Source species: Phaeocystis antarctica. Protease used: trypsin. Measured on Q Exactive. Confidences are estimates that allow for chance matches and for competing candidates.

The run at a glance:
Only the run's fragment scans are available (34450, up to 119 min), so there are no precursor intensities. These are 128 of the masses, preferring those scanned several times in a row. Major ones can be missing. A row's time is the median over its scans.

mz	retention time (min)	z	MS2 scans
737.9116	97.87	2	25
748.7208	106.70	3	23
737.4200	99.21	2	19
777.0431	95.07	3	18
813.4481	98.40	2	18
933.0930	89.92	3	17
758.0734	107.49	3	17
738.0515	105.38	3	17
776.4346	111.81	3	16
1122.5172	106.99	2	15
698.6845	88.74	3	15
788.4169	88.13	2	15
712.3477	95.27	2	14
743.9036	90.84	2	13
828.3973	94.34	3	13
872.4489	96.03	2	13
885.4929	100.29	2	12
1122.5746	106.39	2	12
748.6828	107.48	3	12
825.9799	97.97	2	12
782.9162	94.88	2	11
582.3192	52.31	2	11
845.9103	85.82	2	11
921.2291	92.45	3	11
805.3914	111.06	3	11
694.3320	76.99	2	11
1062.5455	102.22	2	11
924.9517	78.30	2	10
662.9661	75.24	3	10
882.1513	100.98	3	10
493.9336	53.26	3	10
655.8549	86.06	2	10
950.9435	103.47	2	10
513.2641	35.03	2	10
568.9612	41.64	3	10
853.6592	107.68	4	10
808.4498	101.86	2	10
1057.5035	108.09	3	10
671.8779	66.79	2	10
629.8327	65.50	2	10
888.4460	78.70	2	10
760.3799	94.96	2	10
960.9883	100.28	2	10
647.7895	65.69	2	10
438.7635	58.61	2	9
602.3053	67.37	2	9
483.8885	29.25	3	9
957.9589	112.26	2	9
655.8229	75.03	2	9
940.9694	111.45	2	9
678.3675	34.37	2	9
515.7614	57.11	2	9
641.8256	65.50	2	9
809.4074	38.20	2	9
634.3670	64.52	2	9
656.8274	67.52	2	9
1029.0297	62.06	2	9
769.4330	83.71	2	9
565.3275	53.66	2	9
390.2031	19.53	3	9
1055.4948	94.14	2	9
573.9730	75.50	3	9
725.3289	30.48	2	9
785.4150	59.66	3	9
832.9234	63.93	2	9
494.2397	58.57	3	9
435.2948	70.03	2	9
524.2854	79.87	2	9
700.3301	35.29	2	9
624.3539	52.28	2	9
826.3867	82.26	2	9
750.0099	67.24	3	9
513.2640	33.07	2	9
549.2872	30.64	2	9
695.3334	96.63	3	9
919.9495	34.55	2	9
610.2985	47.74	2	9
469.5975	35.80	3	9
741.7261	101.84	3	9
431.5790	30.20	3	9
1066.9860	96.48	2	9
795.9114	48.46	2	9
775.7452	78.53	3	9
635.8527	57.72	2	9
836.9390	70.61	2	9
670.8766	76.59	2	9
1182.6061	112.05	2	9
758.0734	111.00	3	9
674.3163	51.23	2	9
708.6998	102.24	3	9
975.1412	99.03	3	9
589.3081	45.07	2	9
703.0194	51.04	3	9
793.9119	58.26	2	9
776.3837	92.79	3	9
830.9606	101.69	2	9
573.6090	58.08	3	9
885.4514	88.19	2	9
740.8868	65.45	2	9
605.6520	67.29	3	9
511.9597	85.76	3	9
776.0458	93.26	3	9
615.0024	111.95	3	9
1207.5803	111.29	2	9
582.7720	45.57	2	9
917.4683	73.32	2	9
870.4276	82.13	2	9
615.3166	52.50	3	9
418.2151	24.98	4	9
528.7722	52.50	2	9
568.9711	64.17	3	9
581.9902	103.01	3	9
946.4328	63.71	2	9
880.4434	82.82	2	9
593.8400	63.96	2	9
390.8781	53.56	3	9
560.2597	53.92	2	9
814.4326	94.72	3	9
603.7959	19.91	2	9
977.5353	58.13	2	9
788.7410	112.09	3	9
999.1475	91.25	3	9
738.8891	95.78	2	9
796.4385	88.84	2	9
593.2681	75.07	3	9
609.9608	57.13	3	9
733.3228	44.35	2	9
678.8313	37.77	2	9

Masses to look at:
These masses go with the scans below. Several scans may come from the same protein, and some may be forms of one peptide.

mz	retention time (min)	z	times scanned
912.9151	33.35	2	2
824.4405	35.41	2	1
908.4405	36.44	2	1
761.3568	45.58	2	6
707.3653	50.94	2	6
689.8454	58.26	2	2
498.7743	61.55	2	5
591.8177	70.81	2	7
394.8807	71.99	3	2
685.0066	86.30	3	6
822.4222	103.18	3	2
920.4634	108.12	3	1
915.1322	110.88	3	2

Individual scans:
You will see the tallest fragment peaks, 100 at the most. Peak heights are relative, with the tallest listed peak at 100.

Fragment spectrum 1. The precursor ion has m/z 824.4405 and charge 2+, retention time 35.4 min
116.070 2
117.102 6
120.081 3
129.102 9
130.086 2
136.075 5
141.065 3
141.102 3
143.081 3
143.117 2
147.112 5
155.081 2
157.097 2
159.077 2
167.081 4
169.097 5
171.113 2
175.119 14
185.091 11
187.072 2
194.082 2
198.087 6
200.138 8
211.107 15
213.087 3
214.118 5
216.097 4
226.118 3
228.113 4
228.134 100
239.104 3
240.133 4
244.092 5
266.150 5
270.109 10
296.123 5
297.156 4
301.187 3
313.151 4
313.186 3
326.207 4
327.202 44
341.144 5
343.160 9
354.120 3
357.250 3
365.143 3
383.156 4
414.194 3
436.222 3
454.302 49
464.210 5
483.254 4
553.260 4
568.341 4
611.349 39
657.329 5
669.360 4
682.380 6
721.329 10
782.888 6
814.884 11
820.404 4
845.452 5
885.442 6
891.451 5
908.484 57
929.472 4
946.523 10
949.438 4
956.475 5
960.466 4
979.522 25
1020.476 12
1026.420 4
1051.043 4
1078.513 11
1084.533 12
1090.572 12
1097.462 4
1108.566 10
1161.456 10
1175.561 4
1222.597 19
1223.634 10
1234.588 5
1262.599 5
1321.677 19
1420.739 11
Identified fragments: 147.112: y1 +K; 357.250: y3 +PI; 454.302: y4 +P; 568.341: y5 +N; 682.380: y6 +N; 908.484: y8 +PE; 979.522: y9 +A; 1108.566: y10 +E; 1222.597: y11 +N; 1321.677: y12 +V; 1420.739: y13 +V; 228.134: b2 +VQ; 327.202: b3 +V; 669.360: b6 +VNE; 129.102: y1-H2O; 130.086: y1-NH3; 891.451: y8-NH3; 211.107: b2-NH3; 200.138: a2; 141.102: internal AP-CO; 169.097: internal AP; 214.118: internal VN; 216.097: internal NE-CO; 244.092: internal NE; 313.186: internal VVN; 341.144: internal PEN; 343.160: internal VNE
Proposed sequence: VQVVNEAPENNPPIK (99%)
Source protein: Uncharacterized protein (PANT1444_LOCUS38, A0A6T7MI32)
Likely co-fragmented peptide: LGLTSGSADGTSSAAPVR (2+), giving 171.113: b2; 175.119: y1; 845.452: y9; 960.466: b11; 1175.561: y13; 1262.599: y14

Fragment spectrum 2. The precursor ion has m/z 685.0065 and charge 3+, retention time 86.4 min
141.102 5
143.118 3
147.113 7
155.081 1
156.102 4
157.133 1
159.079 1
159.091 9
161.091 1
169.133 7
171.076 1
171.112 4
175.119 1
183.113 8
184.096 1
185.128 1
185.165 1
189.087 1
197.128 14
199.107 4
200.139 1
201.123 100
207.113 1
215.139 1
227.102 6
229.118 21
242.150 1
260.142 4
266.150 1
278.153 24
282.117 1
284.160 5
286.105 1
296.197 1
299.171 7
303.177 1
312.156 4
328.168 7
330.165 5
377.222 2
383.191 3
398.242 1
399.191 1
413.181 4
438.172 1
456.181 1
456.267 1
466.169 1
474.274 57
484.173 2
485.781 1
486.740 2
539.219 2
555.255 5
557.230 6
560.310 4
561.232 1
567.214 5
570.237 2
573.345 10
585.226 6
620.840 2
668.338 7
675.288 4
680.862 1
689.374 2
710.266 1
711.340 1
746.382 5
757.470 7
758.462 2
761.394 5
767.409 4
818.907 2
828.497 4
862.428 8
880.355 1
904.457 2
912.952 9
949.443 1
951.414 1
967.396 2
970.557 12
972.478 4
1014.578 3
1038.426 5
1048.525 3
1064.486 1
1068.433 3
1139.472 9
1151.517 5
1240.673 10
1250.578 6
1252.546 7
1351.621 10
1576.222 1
Identified fragments: 147.113: y1 +K; 278.153: y2 +M; 377.222: y3 +V; 474.274: y4 +P; 573.345: y5 +V; 757.470: y7 +AI; 828.497: y8 +A; 1014.578: y9 +W; 1240.673: y11 +PE; 620.840: y11²⁺; 689.374: y12²⁺ +H; 761.394: y14²⁺ +GS; 818.907: y15²⁺ +D; 862.428: y16²⁺ +S; 912.952: y17²⁺ +T; 229.118: b2 +DL; 330.165: b3 +T; 260.142: y2-H2O; 456.267: y4-H2O; 680.862: y12-NH3²⁺; 312.156: b3-H2O; 399.191: b4-H2O; 675.288: b13-H2O²⁺; 201.123: a2; 157.133: internal AI-CO; 161.091: internal TS-CO; 169.133: internal VP-CO; 171.076: internal TS-H2O; 185.128: internal AI; 189.087: internal TS; 197.128: internal VP; 199.107: internal PE-CO; 215.139: internal LT; 227.102: internal PE; 282.117: internal GSH; 296.197: internal VPV; 328.168: internal PVM; 413.181: internal PEW; 555.255: internal PEWAA; 668.338: internal PEWAAI; 159.091: W immonium
Proposed sequence: DLTSDGSHPEWAAIVPVMK (99%)
Source protein: 60S acidic ribosomal protein P0 (PANT1444_LOCUS3952, A0A7S0E6J0)

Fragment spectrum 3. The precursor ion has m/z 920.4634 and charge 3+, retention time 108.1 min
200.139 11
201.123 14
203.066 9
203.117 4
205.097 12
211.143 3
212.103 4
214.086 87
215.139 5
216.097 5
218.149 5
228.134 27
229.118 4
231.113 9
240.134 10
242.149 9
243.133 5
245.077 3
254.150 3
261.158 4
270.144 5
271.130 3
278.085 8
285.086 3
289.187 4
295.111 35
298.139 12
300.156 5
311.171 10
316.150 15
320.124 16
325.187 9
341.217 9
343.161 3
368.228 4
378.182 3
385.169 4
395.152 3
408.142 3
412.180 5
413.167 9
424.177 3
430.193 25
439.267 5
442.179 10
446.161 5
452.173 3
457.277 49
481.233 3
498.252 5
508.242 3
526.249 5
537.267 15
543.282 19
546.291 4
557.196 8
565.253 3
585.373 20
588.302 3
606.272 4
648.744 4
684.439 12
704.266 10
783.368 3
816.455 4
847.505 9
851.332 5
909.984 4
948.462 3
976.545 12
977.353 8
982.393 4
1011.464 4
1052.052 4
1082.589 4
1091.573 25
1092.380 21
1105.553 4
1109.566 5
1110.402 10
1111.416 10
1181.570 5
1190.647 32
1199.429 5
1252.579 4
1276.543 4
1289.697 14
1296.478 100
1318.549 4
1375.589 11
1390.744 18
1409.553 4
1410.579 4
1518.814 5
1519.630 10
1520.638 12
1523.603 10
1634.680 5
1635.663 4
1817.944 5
Identified fragments: 218.149: y2 +AK; 289.187: y3 +A; 457.277: y5 +PA; 585.373: y6 +K; 684.439: y7 +V; 847.505: y8 +Y; 976.545: y9 +E; 1091.573: y10 +D; 546.291: y10²⁺; 1190.647: y11 +V; 1390.744: y13 +TV; 1518.814: y14 +Q; 816.455: y15²⁺ +L; 1052.052: y20²⁺; 295.111: b2 +FM[+15.9949]; 442.179: b3 +F; 200.139: y2-H2O; 201.123: y2-NH3; 231.113: b2-CH4SO; 378.182: b3-CH4SO; 982.393: b9-NH3; 240.134: internal PAA; 300.156: internal LGE; 311.171: internal PAAA; 343.161: internal GDLG; 368.228: internal KPAA; 408.142: internal DEY
Proposed sequence: FM[+15.9949]FTNGDLGELQTVVDEYVKPAAAK (99%)
Source protein: 60S acidic ribosomal protein P0 (PANT1444_LOCUS3952, A0A7S0E6J0)

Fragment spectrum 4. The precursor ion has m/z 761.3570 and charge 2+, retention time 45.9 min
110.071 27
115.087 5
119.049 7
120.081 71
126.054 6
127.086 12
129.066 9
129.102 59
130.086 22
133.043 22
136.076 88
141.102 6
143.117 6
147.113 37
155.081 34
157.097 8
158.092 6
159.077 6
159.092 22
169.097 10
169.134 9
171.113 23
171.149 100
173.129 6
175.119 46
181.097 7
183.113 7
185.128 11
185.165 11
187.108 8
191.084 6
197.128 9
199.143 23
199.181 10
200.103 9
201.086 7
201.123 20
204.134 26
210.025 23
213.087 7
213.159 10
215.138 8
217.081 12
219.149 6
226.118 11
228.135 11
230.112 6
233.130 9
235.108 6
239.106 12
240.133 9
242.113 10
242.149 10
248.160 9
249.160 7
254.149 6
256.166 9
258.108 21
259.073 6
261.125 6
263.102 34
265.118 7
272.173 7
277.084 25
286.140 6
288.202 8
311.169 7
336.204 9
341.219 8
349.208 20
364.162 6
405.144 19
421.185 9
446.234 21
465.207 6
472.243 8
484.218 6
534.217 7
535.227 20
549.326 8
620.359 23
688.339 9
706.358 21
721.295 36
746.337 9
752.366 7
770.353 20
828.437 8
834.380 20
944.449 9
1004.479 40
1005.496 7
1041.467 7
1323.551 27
Identified fragments: 147.113: y1 +K; 204.134: y2 +G; 364.162: y3 +C[+57.0215]; 421.185: y4 +G; 535.227: y5 +N; 721.295: y7 +GE; 834.380: y8 +L; 1004.479: y10 +GL; 129.066: b2 +GA; 258.108: b3 +E; 405.144: b4 +M[+15.9949]; 688.339: b7 +IGL; 129.102: y1-H2O; 130.086: y1-NH3; 187.108: y2-NH3; 230.112: a3; 133.043: C(cam) immonium
Proposed sequence: GAEM[+15.9949]IGLLGENGC[+57.0215]GK (99%)
Source protein: ABC transporter domain-containing protein (PANT1444_LOCUS18711, A0A7S0NDG4)

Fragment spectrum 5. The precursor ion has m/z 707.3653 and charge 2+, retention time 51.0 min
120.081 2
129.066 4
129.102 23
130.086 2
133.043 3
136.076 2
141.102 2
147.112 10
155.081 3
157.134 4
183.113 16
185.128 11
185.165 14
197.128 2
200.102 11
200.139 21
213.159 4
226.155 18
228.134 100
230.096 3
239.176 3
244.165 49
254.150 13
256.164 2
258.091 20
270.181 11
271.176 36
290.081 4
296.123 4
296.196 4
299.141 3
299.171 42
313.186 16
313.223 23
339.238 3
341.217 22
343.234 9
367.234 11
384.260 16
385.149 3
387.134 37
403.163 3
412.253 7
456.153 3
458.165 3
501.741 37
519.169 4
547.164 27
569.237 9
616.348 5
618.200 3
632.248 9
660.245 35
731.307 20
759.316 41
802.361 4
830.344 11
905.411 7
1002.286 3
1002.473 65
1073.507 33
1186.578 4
Identified fragments: 147.112: y1 +K; 244.165: y2 +P; 343.234: y3 +V; 616.348: y5 +C[+57.0215]I; 1002.473: y8 +PC[+57.0215]E; 501.741: y8²⁺; 1073.507: y9 +A; 129.066: b2 +AG; 228.134: b3 +V; 341.217: b4 +I; 412.253: b5 +A; 129.102: y1-H2O; 130.086: y1-NH3; 226.155: y2-H2O; 200.139: a3; 313.223: a4; 384.260: a5; 157.134: internal IA-CO; 185.128: internal IA; 185.165: internal VI-CO; 197.128: internal VP; 213.159: internal VI; 230.096: internal PC[+57.0215]-CO; 258.091: internal PC[+57.0215]; 270.181: internal GVI; 290.081: internal C[+57.0215]E; 387.134: internal PC[+57.0215]E; 403.163: internal EC[+57.0215]I; 547.164: internal PC[+57.0215]EC[+57.0215]; 660.245: internal PC[+57.0215]EC[+57.0215]I; 759.316: internal PC[+57.0215]EC[+57.0215]IV; 133.043: C(cam) immonium
Proposed sequence: AGVIAPC[+57.0215]EC[+57.0215]IVPK (99%)
Source protein: 60S acidic ribosomal protein P0 (PANT1444_LOCUS3952, A0A7S0E6J0)

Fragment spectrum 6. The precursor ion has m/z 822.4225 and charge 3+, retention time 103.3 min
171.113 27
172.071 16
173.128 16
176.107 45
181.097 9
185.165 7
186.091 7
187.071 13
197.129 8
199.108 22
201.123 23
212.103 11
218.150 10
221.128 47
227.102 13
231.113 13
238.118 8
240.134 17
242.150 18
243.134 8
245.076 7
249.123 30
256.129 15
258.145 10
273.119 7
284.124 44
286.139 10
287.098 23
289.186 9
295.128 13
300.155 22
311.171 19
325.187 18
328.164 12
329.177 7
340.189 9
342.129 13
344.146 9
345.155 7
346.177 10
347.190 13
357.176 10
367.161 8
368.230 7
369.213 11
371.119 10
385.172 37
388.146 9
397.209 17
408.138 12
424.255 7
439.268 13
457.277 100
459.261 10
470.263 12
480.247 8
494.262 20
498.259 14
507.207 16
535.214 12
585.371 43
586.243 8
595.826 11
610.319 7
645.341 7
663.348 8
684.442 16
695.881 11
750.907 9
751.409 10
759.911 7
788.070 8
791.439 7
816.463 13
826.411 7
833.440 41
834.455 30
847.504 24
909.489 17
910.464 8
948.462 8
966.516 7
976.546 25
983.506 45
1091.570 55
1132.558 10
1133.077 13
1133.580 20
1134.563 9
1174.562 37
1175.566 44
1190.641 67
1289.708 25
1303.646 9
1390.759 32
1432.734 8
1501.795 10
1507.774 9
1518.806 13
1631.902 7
Relative to scan 3, this peptide measures about 294.12 Da lighter. The peaks in common include scan 3's y6, y7, y8, y9, y10, y11, y13 and y14.
Identified fragments: 218.150: y2 +AK; 289.186: y3 +A; 457.277: y5 +PA; 585.371: y6 +K; 684.442: y7 +V; 847.504: y8 +Y; 424.255: y8²⁺; 976.546: y9 +E; 1091.570: y10 +D; 1190.641: y11 +V; 595.826: y11²⁺; 1289.708: y12 +V; 1390.759: y13 +T; 695.881: y13²⁺; 1518.806: y14 +Q; 759.911: y14²⁺; 1631.902: y15 +L; 909.489: y17²⁺ +GE; 249.123: b2 +FT; 535.214: b5 +NGD; 201.123: y2-NH3; 1501.795: y14-NH3; 750.907: y14-H2O²⁺; 231.113: b2-H2O; 345.155: b3-H2O; 221.128: a2; 240.134: internal PAA; 273.119: internal TNG; 286.139: internal GDL; 287.098: internal NGD; 300.155: internal LGE; 311.171: internal PAAA; 344.146: internal VDE; 368.230: internal KPAA; 388.146: internal TNGD; 408.138: internal DEY; 507.207: internal VDEY; 751.409: y14-H2O²⁺ isotope
Proposed sequence: FTNGDLGELQTVVDEYVKPAAAK (99%)
Source protein: 60S acidic ribosomal protein P0 (PANT1444_LOCUS3952, A0A7S0E6J0)

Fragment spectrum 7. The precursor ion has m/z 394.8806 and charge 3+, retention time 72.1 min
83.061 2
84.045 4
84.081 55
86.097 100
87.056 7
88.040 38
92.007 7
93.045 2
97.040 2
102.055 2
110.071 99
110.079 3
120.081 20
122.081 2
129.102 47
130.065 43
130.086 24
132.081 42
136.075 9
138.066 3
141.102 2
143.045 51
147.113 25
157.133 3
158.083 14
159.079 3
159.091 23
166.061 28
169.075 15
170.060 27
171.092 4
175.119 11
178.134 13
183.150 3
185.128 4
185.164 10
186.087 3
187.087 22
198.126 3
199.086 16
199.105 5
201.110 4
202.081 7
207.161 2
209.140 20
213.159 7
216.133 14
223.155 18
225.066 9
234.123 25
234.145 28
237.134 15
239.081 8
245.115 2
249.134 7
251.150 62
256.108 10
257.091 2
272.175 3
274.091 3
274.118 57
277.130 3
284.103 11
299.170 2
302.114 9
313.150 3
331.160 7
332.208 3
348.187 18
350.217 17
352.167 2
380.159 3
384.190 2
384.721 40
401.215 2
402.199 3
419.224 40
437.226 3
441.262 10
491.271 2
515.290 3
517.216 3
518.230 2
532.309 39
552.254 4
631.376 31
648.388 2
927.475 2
Identified fragments: 147.113: y1 +K; 234.145: y2 +S; 348.187: y3 +N; 419.224: y4 +A; 532.309: y5 +I; 631.376: y6 +V; 384.721: y7²⁺ +H; 441.262: y8²⁺ +L; 302.114: b2 +DW; 552.254: b4 +LH; 129.102: y1-H2O; 130.086: y1-NH3; 216.133: y2-H2O; 331.160: y3-NH3; 401.215: y4-H2O; 402.199: y4-NH3; 201.110: y4-H2O²⁺; 284.103: b2-H2O; 88.040: a1; 274.118: a2; 157.133: internal IA-CO; 185.128: internal IA; 185.164: internal VI-CO; 186.087: internal AN; 202.081: internal NS; 209.140: internal HV-CO; 213.159: internal VI; 223.155: internal LH-CO; 237.134: internal HV; 251.150: internal LH; 299.170: internal IAN; 350.217: internal LHV; 437.226: internal WLH; 84.081: K-NH3 immonium; 86.097: L/I immonium; 87.056: N immonium; 110.071: H immonium; 159.091: W immonium
Proposed sequence: DWLHVIANSK (99%)
Source protein: Large ribosomal subunit protein eL22 (PANT1444_LOCUS1430, A0A7S0E0Z6)

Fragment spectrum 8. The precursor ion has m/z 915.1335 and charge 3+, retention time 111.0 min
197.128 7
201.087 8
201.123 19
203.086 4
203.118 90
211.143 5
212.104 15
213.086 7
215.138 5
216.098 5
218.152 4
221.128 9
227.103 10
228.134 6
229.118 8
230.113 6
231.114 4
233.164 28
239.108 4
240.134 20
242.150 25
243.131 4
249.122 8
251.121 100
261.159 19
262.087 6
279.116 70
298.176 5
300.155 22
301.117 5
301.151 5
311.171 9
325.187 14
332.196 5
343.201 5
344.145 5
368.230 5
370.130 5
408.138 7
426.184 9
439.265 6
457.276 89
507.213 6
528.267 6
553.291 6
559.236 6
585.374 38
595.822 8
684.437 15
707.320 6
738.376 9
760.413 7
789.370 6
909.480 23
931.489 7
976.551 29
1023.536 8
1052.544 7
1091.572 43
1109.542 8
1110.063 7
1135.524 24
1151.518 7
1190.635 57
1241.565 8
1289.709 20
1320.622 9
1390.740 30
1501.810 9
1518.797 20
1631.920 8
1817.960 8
Relative to scan 3, this peptide measures about 15.99 Da lighter. The peaks in common include scan 3's y5, y6, y7, y9, y10, y11, y13 and y14. Shifted by that mass: scan 3's b2 to 279.116, b3 to 426.184.
Identified fragments: 218.152: y2 +AK; 457.276: y5 +PAA; 585.374: y6 +K; 684.437: y7 +V; 976.551: y9 +EY; 1091.572: y10 +D; 1190.635: y11 +V; 595.822: y11²⁺; 1289.709: y12 +V; 1390.740: y13 +T; 1518.797: y14 +Q; 1631.920: y15 +L; 1817.960: y17 +GE; 909.480: y17²⁺; 1023.536: y19²⁺ +DL; 279.116: b2 +FM; 426.184: b3 +F; 201.123: y2-NH3; 343.201: y4-NH3; 1501.810: y14-NH3; 1135.524: b20-NH3²⁺; 251.121: a2; 212.104: internal QT-H2O; 215.138: internal EL-CO; 216.098: internal TN; 221.128: internal FT-CO; 229.118: internal DL; 230.113: internal QT; 231.114: internal FT-H2O; 240.134: internal PAA; 242.150: internal LQ; 243.131: internal EL; 249.122: internal FT; 300.155: internal LGE; 311.171: internal PAAA; 344.145: internal VDE; 368.230: internal KPAA; 408.138: internal DEY
Proposed sequence: FMFTNGDLGELQTVVDEYVKPAAAK (90%)
Source protein: 60S acidic ribosomal protein P0 (PANT1444_LOCUS3952, A0A7S0E6J0)

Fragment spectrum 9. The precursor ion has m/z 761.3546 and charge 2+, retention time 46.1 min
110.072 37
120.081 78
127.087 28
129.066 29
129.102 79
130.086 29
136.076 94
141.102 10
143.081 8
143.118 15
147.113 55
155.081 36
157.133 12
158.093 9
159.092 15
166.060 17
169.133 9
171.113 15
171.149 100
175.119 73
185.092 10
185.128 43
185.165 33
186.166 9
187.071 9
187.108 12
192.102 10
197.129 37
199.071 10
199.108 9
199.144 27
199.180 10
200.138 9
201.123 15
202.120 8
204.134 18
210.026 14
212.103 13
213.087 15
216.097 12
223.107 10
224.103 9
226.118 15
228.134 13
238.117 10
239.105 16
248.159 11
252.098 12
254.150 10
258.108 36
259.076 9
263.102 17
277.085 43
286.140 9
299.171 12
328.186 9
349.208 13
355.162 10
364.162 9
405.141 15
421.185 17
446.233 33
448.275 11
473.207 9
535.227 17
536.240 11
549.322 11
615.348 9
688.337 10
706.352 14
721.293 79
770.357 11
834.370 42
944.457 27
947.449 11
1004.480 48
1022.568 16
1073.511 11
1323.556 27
The same precursor as scan 4 and at about the same time. The peaks in common include scan 4's y1, y2, y3, y4, y5, y7, y8 and y10.
Identified fragments: 147.113: y1 +K; 204.134: y2 +G; 364.162: y3 +C[+57.0215]; 421.185: y4 +G; 535.227: y5 +N; 721.293: y7 +GE; 834.370: y8 +L; 947.449: y9 +L; 1004.480: y10 +G; 129.066: b2 +GA; 258.108: b3 +E; 405.141: b4 +M[+15.9949]; 688.337: b7 +IGL; 129.102: y1-H2O; 130.086: y1-NH3; 187.108: y2-NH3
Proposed sequence: GAEM[+15.9949]IGLLGENGC[+57.0215]GK (99%)
Source protein: ABC transporter domain-containing protein (PANT1444_LOCUS18711, A0A7S0NDG4)

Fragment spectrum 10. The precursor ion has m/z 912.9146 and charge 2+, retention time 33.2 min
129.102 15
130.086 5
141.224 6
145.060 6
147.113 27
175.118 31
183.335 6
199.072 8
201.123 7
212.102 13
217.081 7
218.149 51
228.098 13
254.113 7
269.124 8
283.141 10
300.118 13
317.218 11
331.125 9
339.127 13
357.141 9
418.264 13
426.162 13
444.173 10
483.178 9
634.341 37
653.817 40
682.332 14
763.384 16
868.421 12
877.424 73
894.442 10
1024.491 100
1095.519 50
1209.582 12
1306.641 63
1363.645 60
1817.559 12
Identified fragments: 147.113: y1 +K; 218.149: y2 +A; 317.218: y3 +V; 418.264: y4 +T; 634.341: y6 +SE; 763.384: y7 +E; 877.424: y8 +N; 1024.491: y9 +F; 1095.519: y10 +A; 1209.582: y11 +N; 1306.641: y12 +P; 653.817: y12²⁺; 1363.645: y13 +G; 682.332: y13²⁺; 217.081: b2 +ES; 129.102: y1-H2O; 130.086: y1-NH3; 201.123: y2-NH3; 199.072: b2-H2O; 300.118: b3-H2O; 357.141: b4-H2O; 444.173: b5-H2O; 145.060: internal GS; 212.102: internal PN; 269.124: internal GPN; 283.141: internal PNA; 331.125: internal NES
Proposed sequence: ESTGSGPNAFNESETVAK (99%)
Source protein: Uncharacterized protein (PANT1444_LOCUS38, A0A6T7MI32)

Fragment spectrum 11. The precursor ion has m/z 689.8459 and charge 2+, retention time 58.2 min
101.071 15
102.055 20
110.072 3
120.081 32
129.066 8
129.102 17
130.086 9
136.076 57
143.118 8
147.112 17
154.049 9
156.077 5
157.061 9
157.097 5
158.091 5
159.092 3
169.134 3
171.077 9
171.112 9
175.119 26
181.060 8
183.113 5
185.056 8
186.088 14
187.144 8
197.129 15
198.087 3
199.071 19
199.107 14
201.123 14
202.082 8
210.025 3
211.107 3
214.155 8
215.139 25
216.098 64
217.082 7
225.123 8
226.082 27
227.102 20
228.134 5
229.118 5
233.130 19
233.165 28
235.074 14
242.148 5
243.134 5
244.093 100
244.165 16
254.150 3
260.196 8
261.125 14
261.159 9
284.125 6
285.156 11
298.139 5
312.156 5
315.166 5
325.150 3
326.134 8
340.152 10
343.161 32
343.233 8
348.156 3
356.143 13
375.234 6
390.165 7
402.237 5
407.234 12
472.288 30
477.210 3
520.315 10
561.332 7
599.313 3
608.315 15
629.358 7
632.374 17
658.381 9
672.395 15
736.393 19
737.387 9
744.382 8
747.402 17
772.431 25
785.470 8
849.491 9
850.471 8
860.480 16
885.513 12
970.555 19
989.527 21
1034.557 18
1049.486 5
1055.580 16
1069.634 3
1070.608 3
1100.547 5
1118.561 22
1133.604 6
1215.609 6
Identified fragments: 175.119: y1 +R; 375.234: y3 +LS; 561.332: y5 +SV; 632.374: y6 +A; 747.402: y7 +D; 860.480: y8 +L; 989.527: y9 +E; 1118.561: y10 +E; 1215.609: y11 +P; 608.315: y11²⁺; 261.125: b2 +YP; 390.165: b3 +E; 158.091: y1-NH3; 1100.547: y10-H2O; 599.313: y11-H2O²⁺; 233.130: a2; 356.143: internal PEE; 102.055: E immonium; 136.076: Y immonium
Proposed sequence: YPEELDASVLSR (99%)
Source protein: UDP-galactopyranose mutase C-terminal domain-containing protein (PANT1444_LOCUS14182, A0A7S0EXE5)
Likely co-fragmented peptide: NEVGQISELM[+15.9949]LK (2+), giving 147.112: y1; 244.093: b2; 260.196: y2; 343.161: b3; 407.234: y3; 520.315: y4; 736.393: y6; 1034.557: y9

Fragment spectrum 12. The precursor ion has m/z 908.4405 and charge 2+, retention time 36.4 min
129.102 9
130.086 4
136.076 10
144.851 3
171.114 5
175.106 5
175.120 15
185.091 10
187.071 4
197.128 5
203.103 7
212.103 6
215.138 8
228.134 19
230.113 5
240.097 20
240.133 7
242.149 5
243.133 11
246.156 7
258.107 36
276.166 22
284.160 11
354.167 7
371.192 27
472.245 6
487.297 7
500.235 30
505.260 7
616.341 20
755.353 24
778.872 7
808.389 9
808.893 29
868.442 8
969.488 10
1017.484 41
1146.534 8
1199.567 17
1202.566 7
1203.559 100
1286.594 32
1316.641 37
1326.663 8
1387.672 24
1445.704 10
Identified fragments: 175.120: y1 +R; 246.156: y2 +A; 487.297: y4 +QL; 616.341: y5 +E; 1017.484: y9; 1146.534: y10 +E; 1203.559: y11 +G; 1316.641: y12 +I; 243.133: b2 +LE; 371.192: b3 +Q; 500.235: b4 +E; 354.167: b3-NH3; 215.138: a2; 171.114: internal IG; 187.071: internal GE; 212.103: internal QT-H2O; 230.113: internal QT; 240.097: internal EQ-H2O; 242.149: internal QL; 258.107: internal EQ
Proposed sequence: LEQEIGEGQTDEQLAR (99%)
Source protein: Uncharacterized protein (PANT1444_LOCUS1116, A0A7S0DXI4)

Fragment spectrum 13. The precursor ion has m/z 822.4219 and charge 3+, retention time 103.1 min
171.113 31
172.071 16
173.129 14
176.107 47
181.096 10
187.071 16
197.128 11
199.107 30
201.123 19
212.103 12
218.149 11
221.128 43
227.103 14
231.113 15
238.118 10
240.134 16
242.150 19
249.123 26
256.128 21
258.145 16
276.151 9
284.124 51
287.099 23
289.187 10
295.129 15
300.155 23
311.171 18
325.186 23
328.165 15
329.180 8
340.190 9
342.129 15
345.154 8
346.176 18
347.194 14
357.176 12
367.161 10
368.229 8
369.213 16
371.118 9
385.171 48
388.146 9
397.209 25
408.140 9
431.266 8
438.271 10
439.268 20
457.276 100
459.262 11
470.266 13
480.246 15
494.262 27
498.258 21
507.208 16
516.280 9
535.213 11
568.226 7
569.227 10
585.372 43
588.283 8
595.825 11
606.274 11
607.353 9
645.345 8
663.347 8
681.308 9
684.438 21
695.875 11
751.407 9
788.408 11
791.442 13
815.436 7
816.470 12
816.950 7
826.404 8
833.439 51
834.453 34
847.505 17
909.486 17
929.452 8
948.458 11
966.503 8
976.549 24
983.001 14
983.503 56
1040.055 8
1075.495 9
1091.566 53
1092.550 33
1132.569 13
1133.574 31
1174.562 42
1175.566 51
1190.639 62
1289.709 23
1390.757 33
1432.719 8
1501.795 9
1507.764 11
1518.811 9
Same precursor as scan 6 and at about the same time. Shared peaks include scan 6's y10, y11, y11²⁺, y12, y13, y13²⁺, y14 and y17²⁺.
Identified fragments: 218.149: y2 +AK; 289.187: y3 +A; 457.276: y5 +PA; 585.372: y6 +K; 684.438: y7 +V; 847.505: y8 +Y; 976.549: y9 +E; 1091.566: y10 +D; 1190.639: y11 +V; 595.825: y11²⁺; 1289.709: y12 +V; 1390.757: y13 +T; 695.875: y13²⁺; 1518.811: y14 +Q; 909.486: y17²⁺ +GEL; 249.123: b2 +FT; 535.213: b5 +NGD; 1075.495: b10; 201.123: y2-NH3; 1501.795: y14-NH3; 751.407: y14-NH3²⁺; 231.113: b2-H2O; 345.154: b3-H2O; 221.128: a2; 240.134: internal PAA; 287.099: internal NGD; 300.155: internal LGE; 311.171: internal PAAA; 329.180: internal QTV; 368.229: internal KPAA; 388.146: internal TNGD; 408.140: internal DEY; 507.208: internal VDEY
Proposed sequence: FTNGDLGELQTVVDEYVKPAAAK (99%)
Source protein: 60S acidic ribosomal protein P0 (PANT1444_LOCUS3952, A0A7S0E6J0)

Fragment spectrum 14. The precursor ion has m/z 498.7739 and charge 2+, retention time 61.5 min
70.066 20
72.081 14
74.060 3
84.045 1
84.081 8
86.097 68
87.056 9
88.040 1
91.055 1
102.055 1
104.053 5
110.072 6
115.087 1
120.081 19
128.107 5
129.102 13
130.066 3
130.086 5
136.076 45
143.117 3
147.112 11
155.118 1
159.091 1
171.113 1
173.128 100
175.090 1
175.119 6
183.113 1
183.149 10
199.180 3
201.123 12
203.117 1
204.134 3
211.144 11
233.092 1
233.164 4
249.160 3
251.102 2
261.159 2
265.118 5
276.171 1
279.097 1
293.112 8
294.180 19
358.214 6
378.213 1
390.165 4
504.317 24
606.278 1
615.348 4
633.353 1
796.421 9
Identified fragments: 147.112: y1 +K; 294.180: y2 +F; 504.317: y4 +PI; 633.353: y5 +E; 796.421: y6 +Y; 201.123: b2 +SL; 129.102: y1-H2O; 130.086: y1-NH3; 276.171: y2-H2O; 615.348: y5-H2O; 183.113: b2-H2O; 173.128: a2; 183.149: internal PI-CO; 211.144: internal PI; 233.164: internal IF-CO; 261.159: internal IF; 265.118: internal YE-CO; 293.112: internal YE; 358.214: internal PIF; 390.165: internal YEP; 70.066: P immonium; 84.045: E-H2O immonium; 84.081: K-NH3 immonium; 86.097: L/I immonium; 102.055: E immonium; 120.081: F immonium; 136.076: Y immonium
Proposed sequence: SLYEPIFK (99%)
Source protein: UDP-galactopyranose mutase C-terminal domain-containing protein (PANT1444_LOCUS14182, A0A7S0EXE5)

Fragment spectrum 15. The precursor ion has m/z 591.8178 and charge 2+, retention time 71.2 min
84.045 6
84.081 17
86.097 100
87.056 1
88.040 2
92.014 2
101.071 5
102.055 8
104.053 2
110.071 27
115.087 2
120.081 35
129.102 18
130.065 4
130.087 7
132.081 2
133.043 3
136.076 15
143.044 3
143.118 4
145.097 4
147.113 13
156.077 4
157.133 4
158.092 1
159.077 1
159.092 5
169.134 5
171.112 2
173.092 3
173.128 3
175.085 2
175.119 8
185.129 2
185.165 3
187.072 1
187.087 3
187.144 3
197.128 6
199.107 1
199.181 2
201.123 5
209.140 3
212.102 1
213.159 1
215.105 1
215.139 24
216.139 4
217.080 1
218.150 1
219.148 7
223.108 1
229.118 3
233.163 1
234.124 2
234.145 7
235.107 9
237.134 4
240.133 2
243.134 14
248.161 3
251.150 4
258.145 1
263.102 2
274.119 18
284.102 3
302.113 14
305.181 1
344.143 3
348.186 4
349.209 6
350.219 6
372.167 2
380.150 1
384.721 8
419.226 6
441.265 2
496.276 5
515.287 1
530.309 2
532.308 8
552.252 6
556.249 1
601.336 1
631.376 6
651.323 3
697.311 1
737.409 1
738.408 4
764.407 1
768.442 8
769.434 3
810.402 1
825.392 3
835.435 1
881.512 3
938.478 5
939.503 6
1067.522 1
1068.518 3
The same neutral mass as scan 7, in a different charge state. The peaks in common include that scan's y1, y2, y3, y4, y5, y6, y7²⁺ and y8²⁺.
Identified fragments: 147.113: y1 +K; 234.145: y2 +S; 348.186: y3 +N; 419.226: y4 +A; 532.308: y5 +I; 631.376: y6 +V; 768.442: y7 +H; 384.721: y7²⁺; 881.512: y8 +L; 441.265: y8²⁺; 302.113: b2 +DW; 552.252: b4 +LH; 651.323: b5 +V; 764.407: b6 +I; 835.435: b7 +A; 129.102: y1-H2O; 130.087: y1-NH3; 515.287: y5-NH3; 258.145: y5-NH3²⁺; 284.102: b2-H2O; 88.040: a1; 274.119: a2; 157.133: internal IA-CO; 185.129: internal IA; 185.165: internal VI-CO; 209.140: internal HV-CO; 213.159: internal VI; 237.134: internal HV; 251.150: internal LH; 350.219: internal LHV; 84.081: K-NH3 immonium; 86.097: L/I immonium; 87.056: N immonium; 110.071: H immonium; 159.092: W immonium
Proposed sequence: DWLHVIANSK (99%)
Source protein: Large ribosomal subunit protein eL22 (PANT1444_LOCUS1430, A0A7S0E0Z6)

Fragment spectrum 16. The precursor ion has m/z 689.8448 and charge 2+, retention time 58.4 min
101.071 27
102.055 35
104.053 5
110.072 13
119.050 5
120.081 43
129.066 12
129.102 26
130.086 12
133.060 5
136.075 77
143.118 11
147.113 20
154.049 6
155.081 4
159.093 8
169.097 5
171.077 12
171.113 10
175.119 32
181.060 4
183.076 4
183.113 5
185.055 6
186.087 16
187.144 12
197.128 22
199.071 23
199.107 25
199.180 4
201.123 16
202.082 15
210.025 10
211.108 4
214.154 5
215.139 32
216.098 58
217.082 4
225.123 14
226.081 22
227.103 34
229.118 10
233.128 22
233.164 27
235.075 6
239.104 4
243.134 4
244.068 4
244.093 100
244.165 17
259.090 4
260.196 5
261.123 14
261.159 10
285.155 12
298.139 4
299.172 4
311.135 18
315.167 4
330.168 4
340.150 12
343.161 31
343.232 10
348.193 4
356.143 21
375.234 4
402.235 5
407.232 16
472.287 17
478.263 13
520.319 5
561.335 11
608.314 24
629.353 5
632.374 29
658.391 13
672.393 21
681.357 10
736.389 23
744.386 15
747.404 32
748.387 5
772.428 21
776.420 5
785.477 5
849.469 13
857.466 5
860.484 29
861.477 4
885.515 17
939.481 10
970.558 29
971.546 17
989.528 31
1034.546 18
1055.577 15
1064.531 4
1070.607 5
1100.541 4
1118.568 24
Same precursor as scan 11 and at about the same time. Recurring here: that scan's y3, y5, y6, y7, y8, y9, y10 and y11²⁺.
Identified fragments: 175.119: y1 +R; 375.234: y3 +LS; 561.335: y5 +SV; 632.374: y6 +A; 747.404: y7 +D; 860.484: y8 +L; 989.528: y9 +E; 1118.568: y10 +E; 608.314: y11²⁺ +P; 261.123: b2 +YP; 233.128: a2; 356.143: internal PEE; 102.055: E immonium; 136.075: Y immonium
Proposed sequence: YPEELDASVLSR (99%)
Source protein: UDP-galactopyranose mutase C-terminal domain-containing protein (PANT1444_LOCUS14182, A0A7S0EXE5)
Likely co-fragmented peptide: NEVGQISELM[+15.9949]LK (2+), giving 147.113: y1; 244.093: b2; 260.196: y2; 343.161: b3; 407.232: y3; 520.319: y4; 736.389: y6; 849.469: y7

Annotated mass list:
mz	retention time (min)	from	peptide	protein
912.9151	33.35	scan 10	ESTGSGPNAFNESETVAK	Uncharacterized protein (A0A6T7MI32)
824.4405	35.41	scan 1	VQVVNEAPENNPPIK	Uncharacterized protein (A0A6T7MI32)
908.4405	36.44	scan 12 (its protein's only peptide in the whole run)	LEQEIGEGQTDEQLAR	Uncharacterized protein (A0A7S0DXI4) (rests on one peptide)
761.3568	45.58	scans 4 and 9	GAEM[+15.9949]IGLLGENGC[+57.0215]GK	ABC transporter domain-containing protein (A0A7S0NDG4)
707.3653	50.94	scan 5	AGVIAPC[+57.0215]EC[+57.0215]IVPK	60S acidic ribosomal protein P0 (A0A7S0E6J0)
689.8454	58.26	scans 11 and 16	YPEELDASVLSR	UDP-galactopyranose mutase C-terminal domain-containing protein (A0A7S0EXE5)
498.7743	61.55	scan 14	SLYEPIFK	UDP-galactopyranose mutase C-terminal domain-containing protein (A0A7S0EXE5)
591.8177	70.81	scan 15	DWLHVIANSK	Large ribosomal subunit protein eL22 (A0A7S0E0Z6)
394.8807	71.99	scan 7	DWLHVIANSK	Large ribosomal subunit protein eL22 (A0A7S0E0Z6)
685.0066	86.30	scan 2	DLTSDGSHPEWAAIVPVMK	60S acidic ribosomal protein P0 (A0A7S0E6J0)
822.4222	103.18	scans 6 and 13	FTNGDLGELQTVVDEYVKPAAAK	60S acidic ribosomal protein P0 (A0A7S0E6J0)
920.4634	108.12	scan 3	FM[+15.9949]FTNGDLGELQTVVDEYVKPAAAK	60S acidic ribosomal protein P0 (A0A7S0E6J0)
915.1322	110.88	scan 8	FMFTNGDLGELQTVVDEYVKPAAAK	60S acidic ribosomal protein P0 (A0A7S0E6J0)

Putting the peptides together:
- Scans 1 and 10: 2 peptides of Uncharacterized protein (PANT1444_LOCUS38, A0A6T7MI32). These scans cover residues 150-164 and 214-231 of its 297 residues.
- Scans 2, 3, 5, 6, 8 and 13: 4 peptides of 60S acidic ribosomal protein P0 (PANT1444_LOCUS3952, A0A7S0E6J0). These scans cover residues 64-82 and 87-124 of its 298 residues.
- Scans 11, 14 and 16: 2 peptides of UDP-galactopyranose mutase C-terminal domain-containing protein (PANT1444_LOCUS14182, A0A7S0EXE5). These scans cover residues 133-140 and 150-161 of its 388 residues.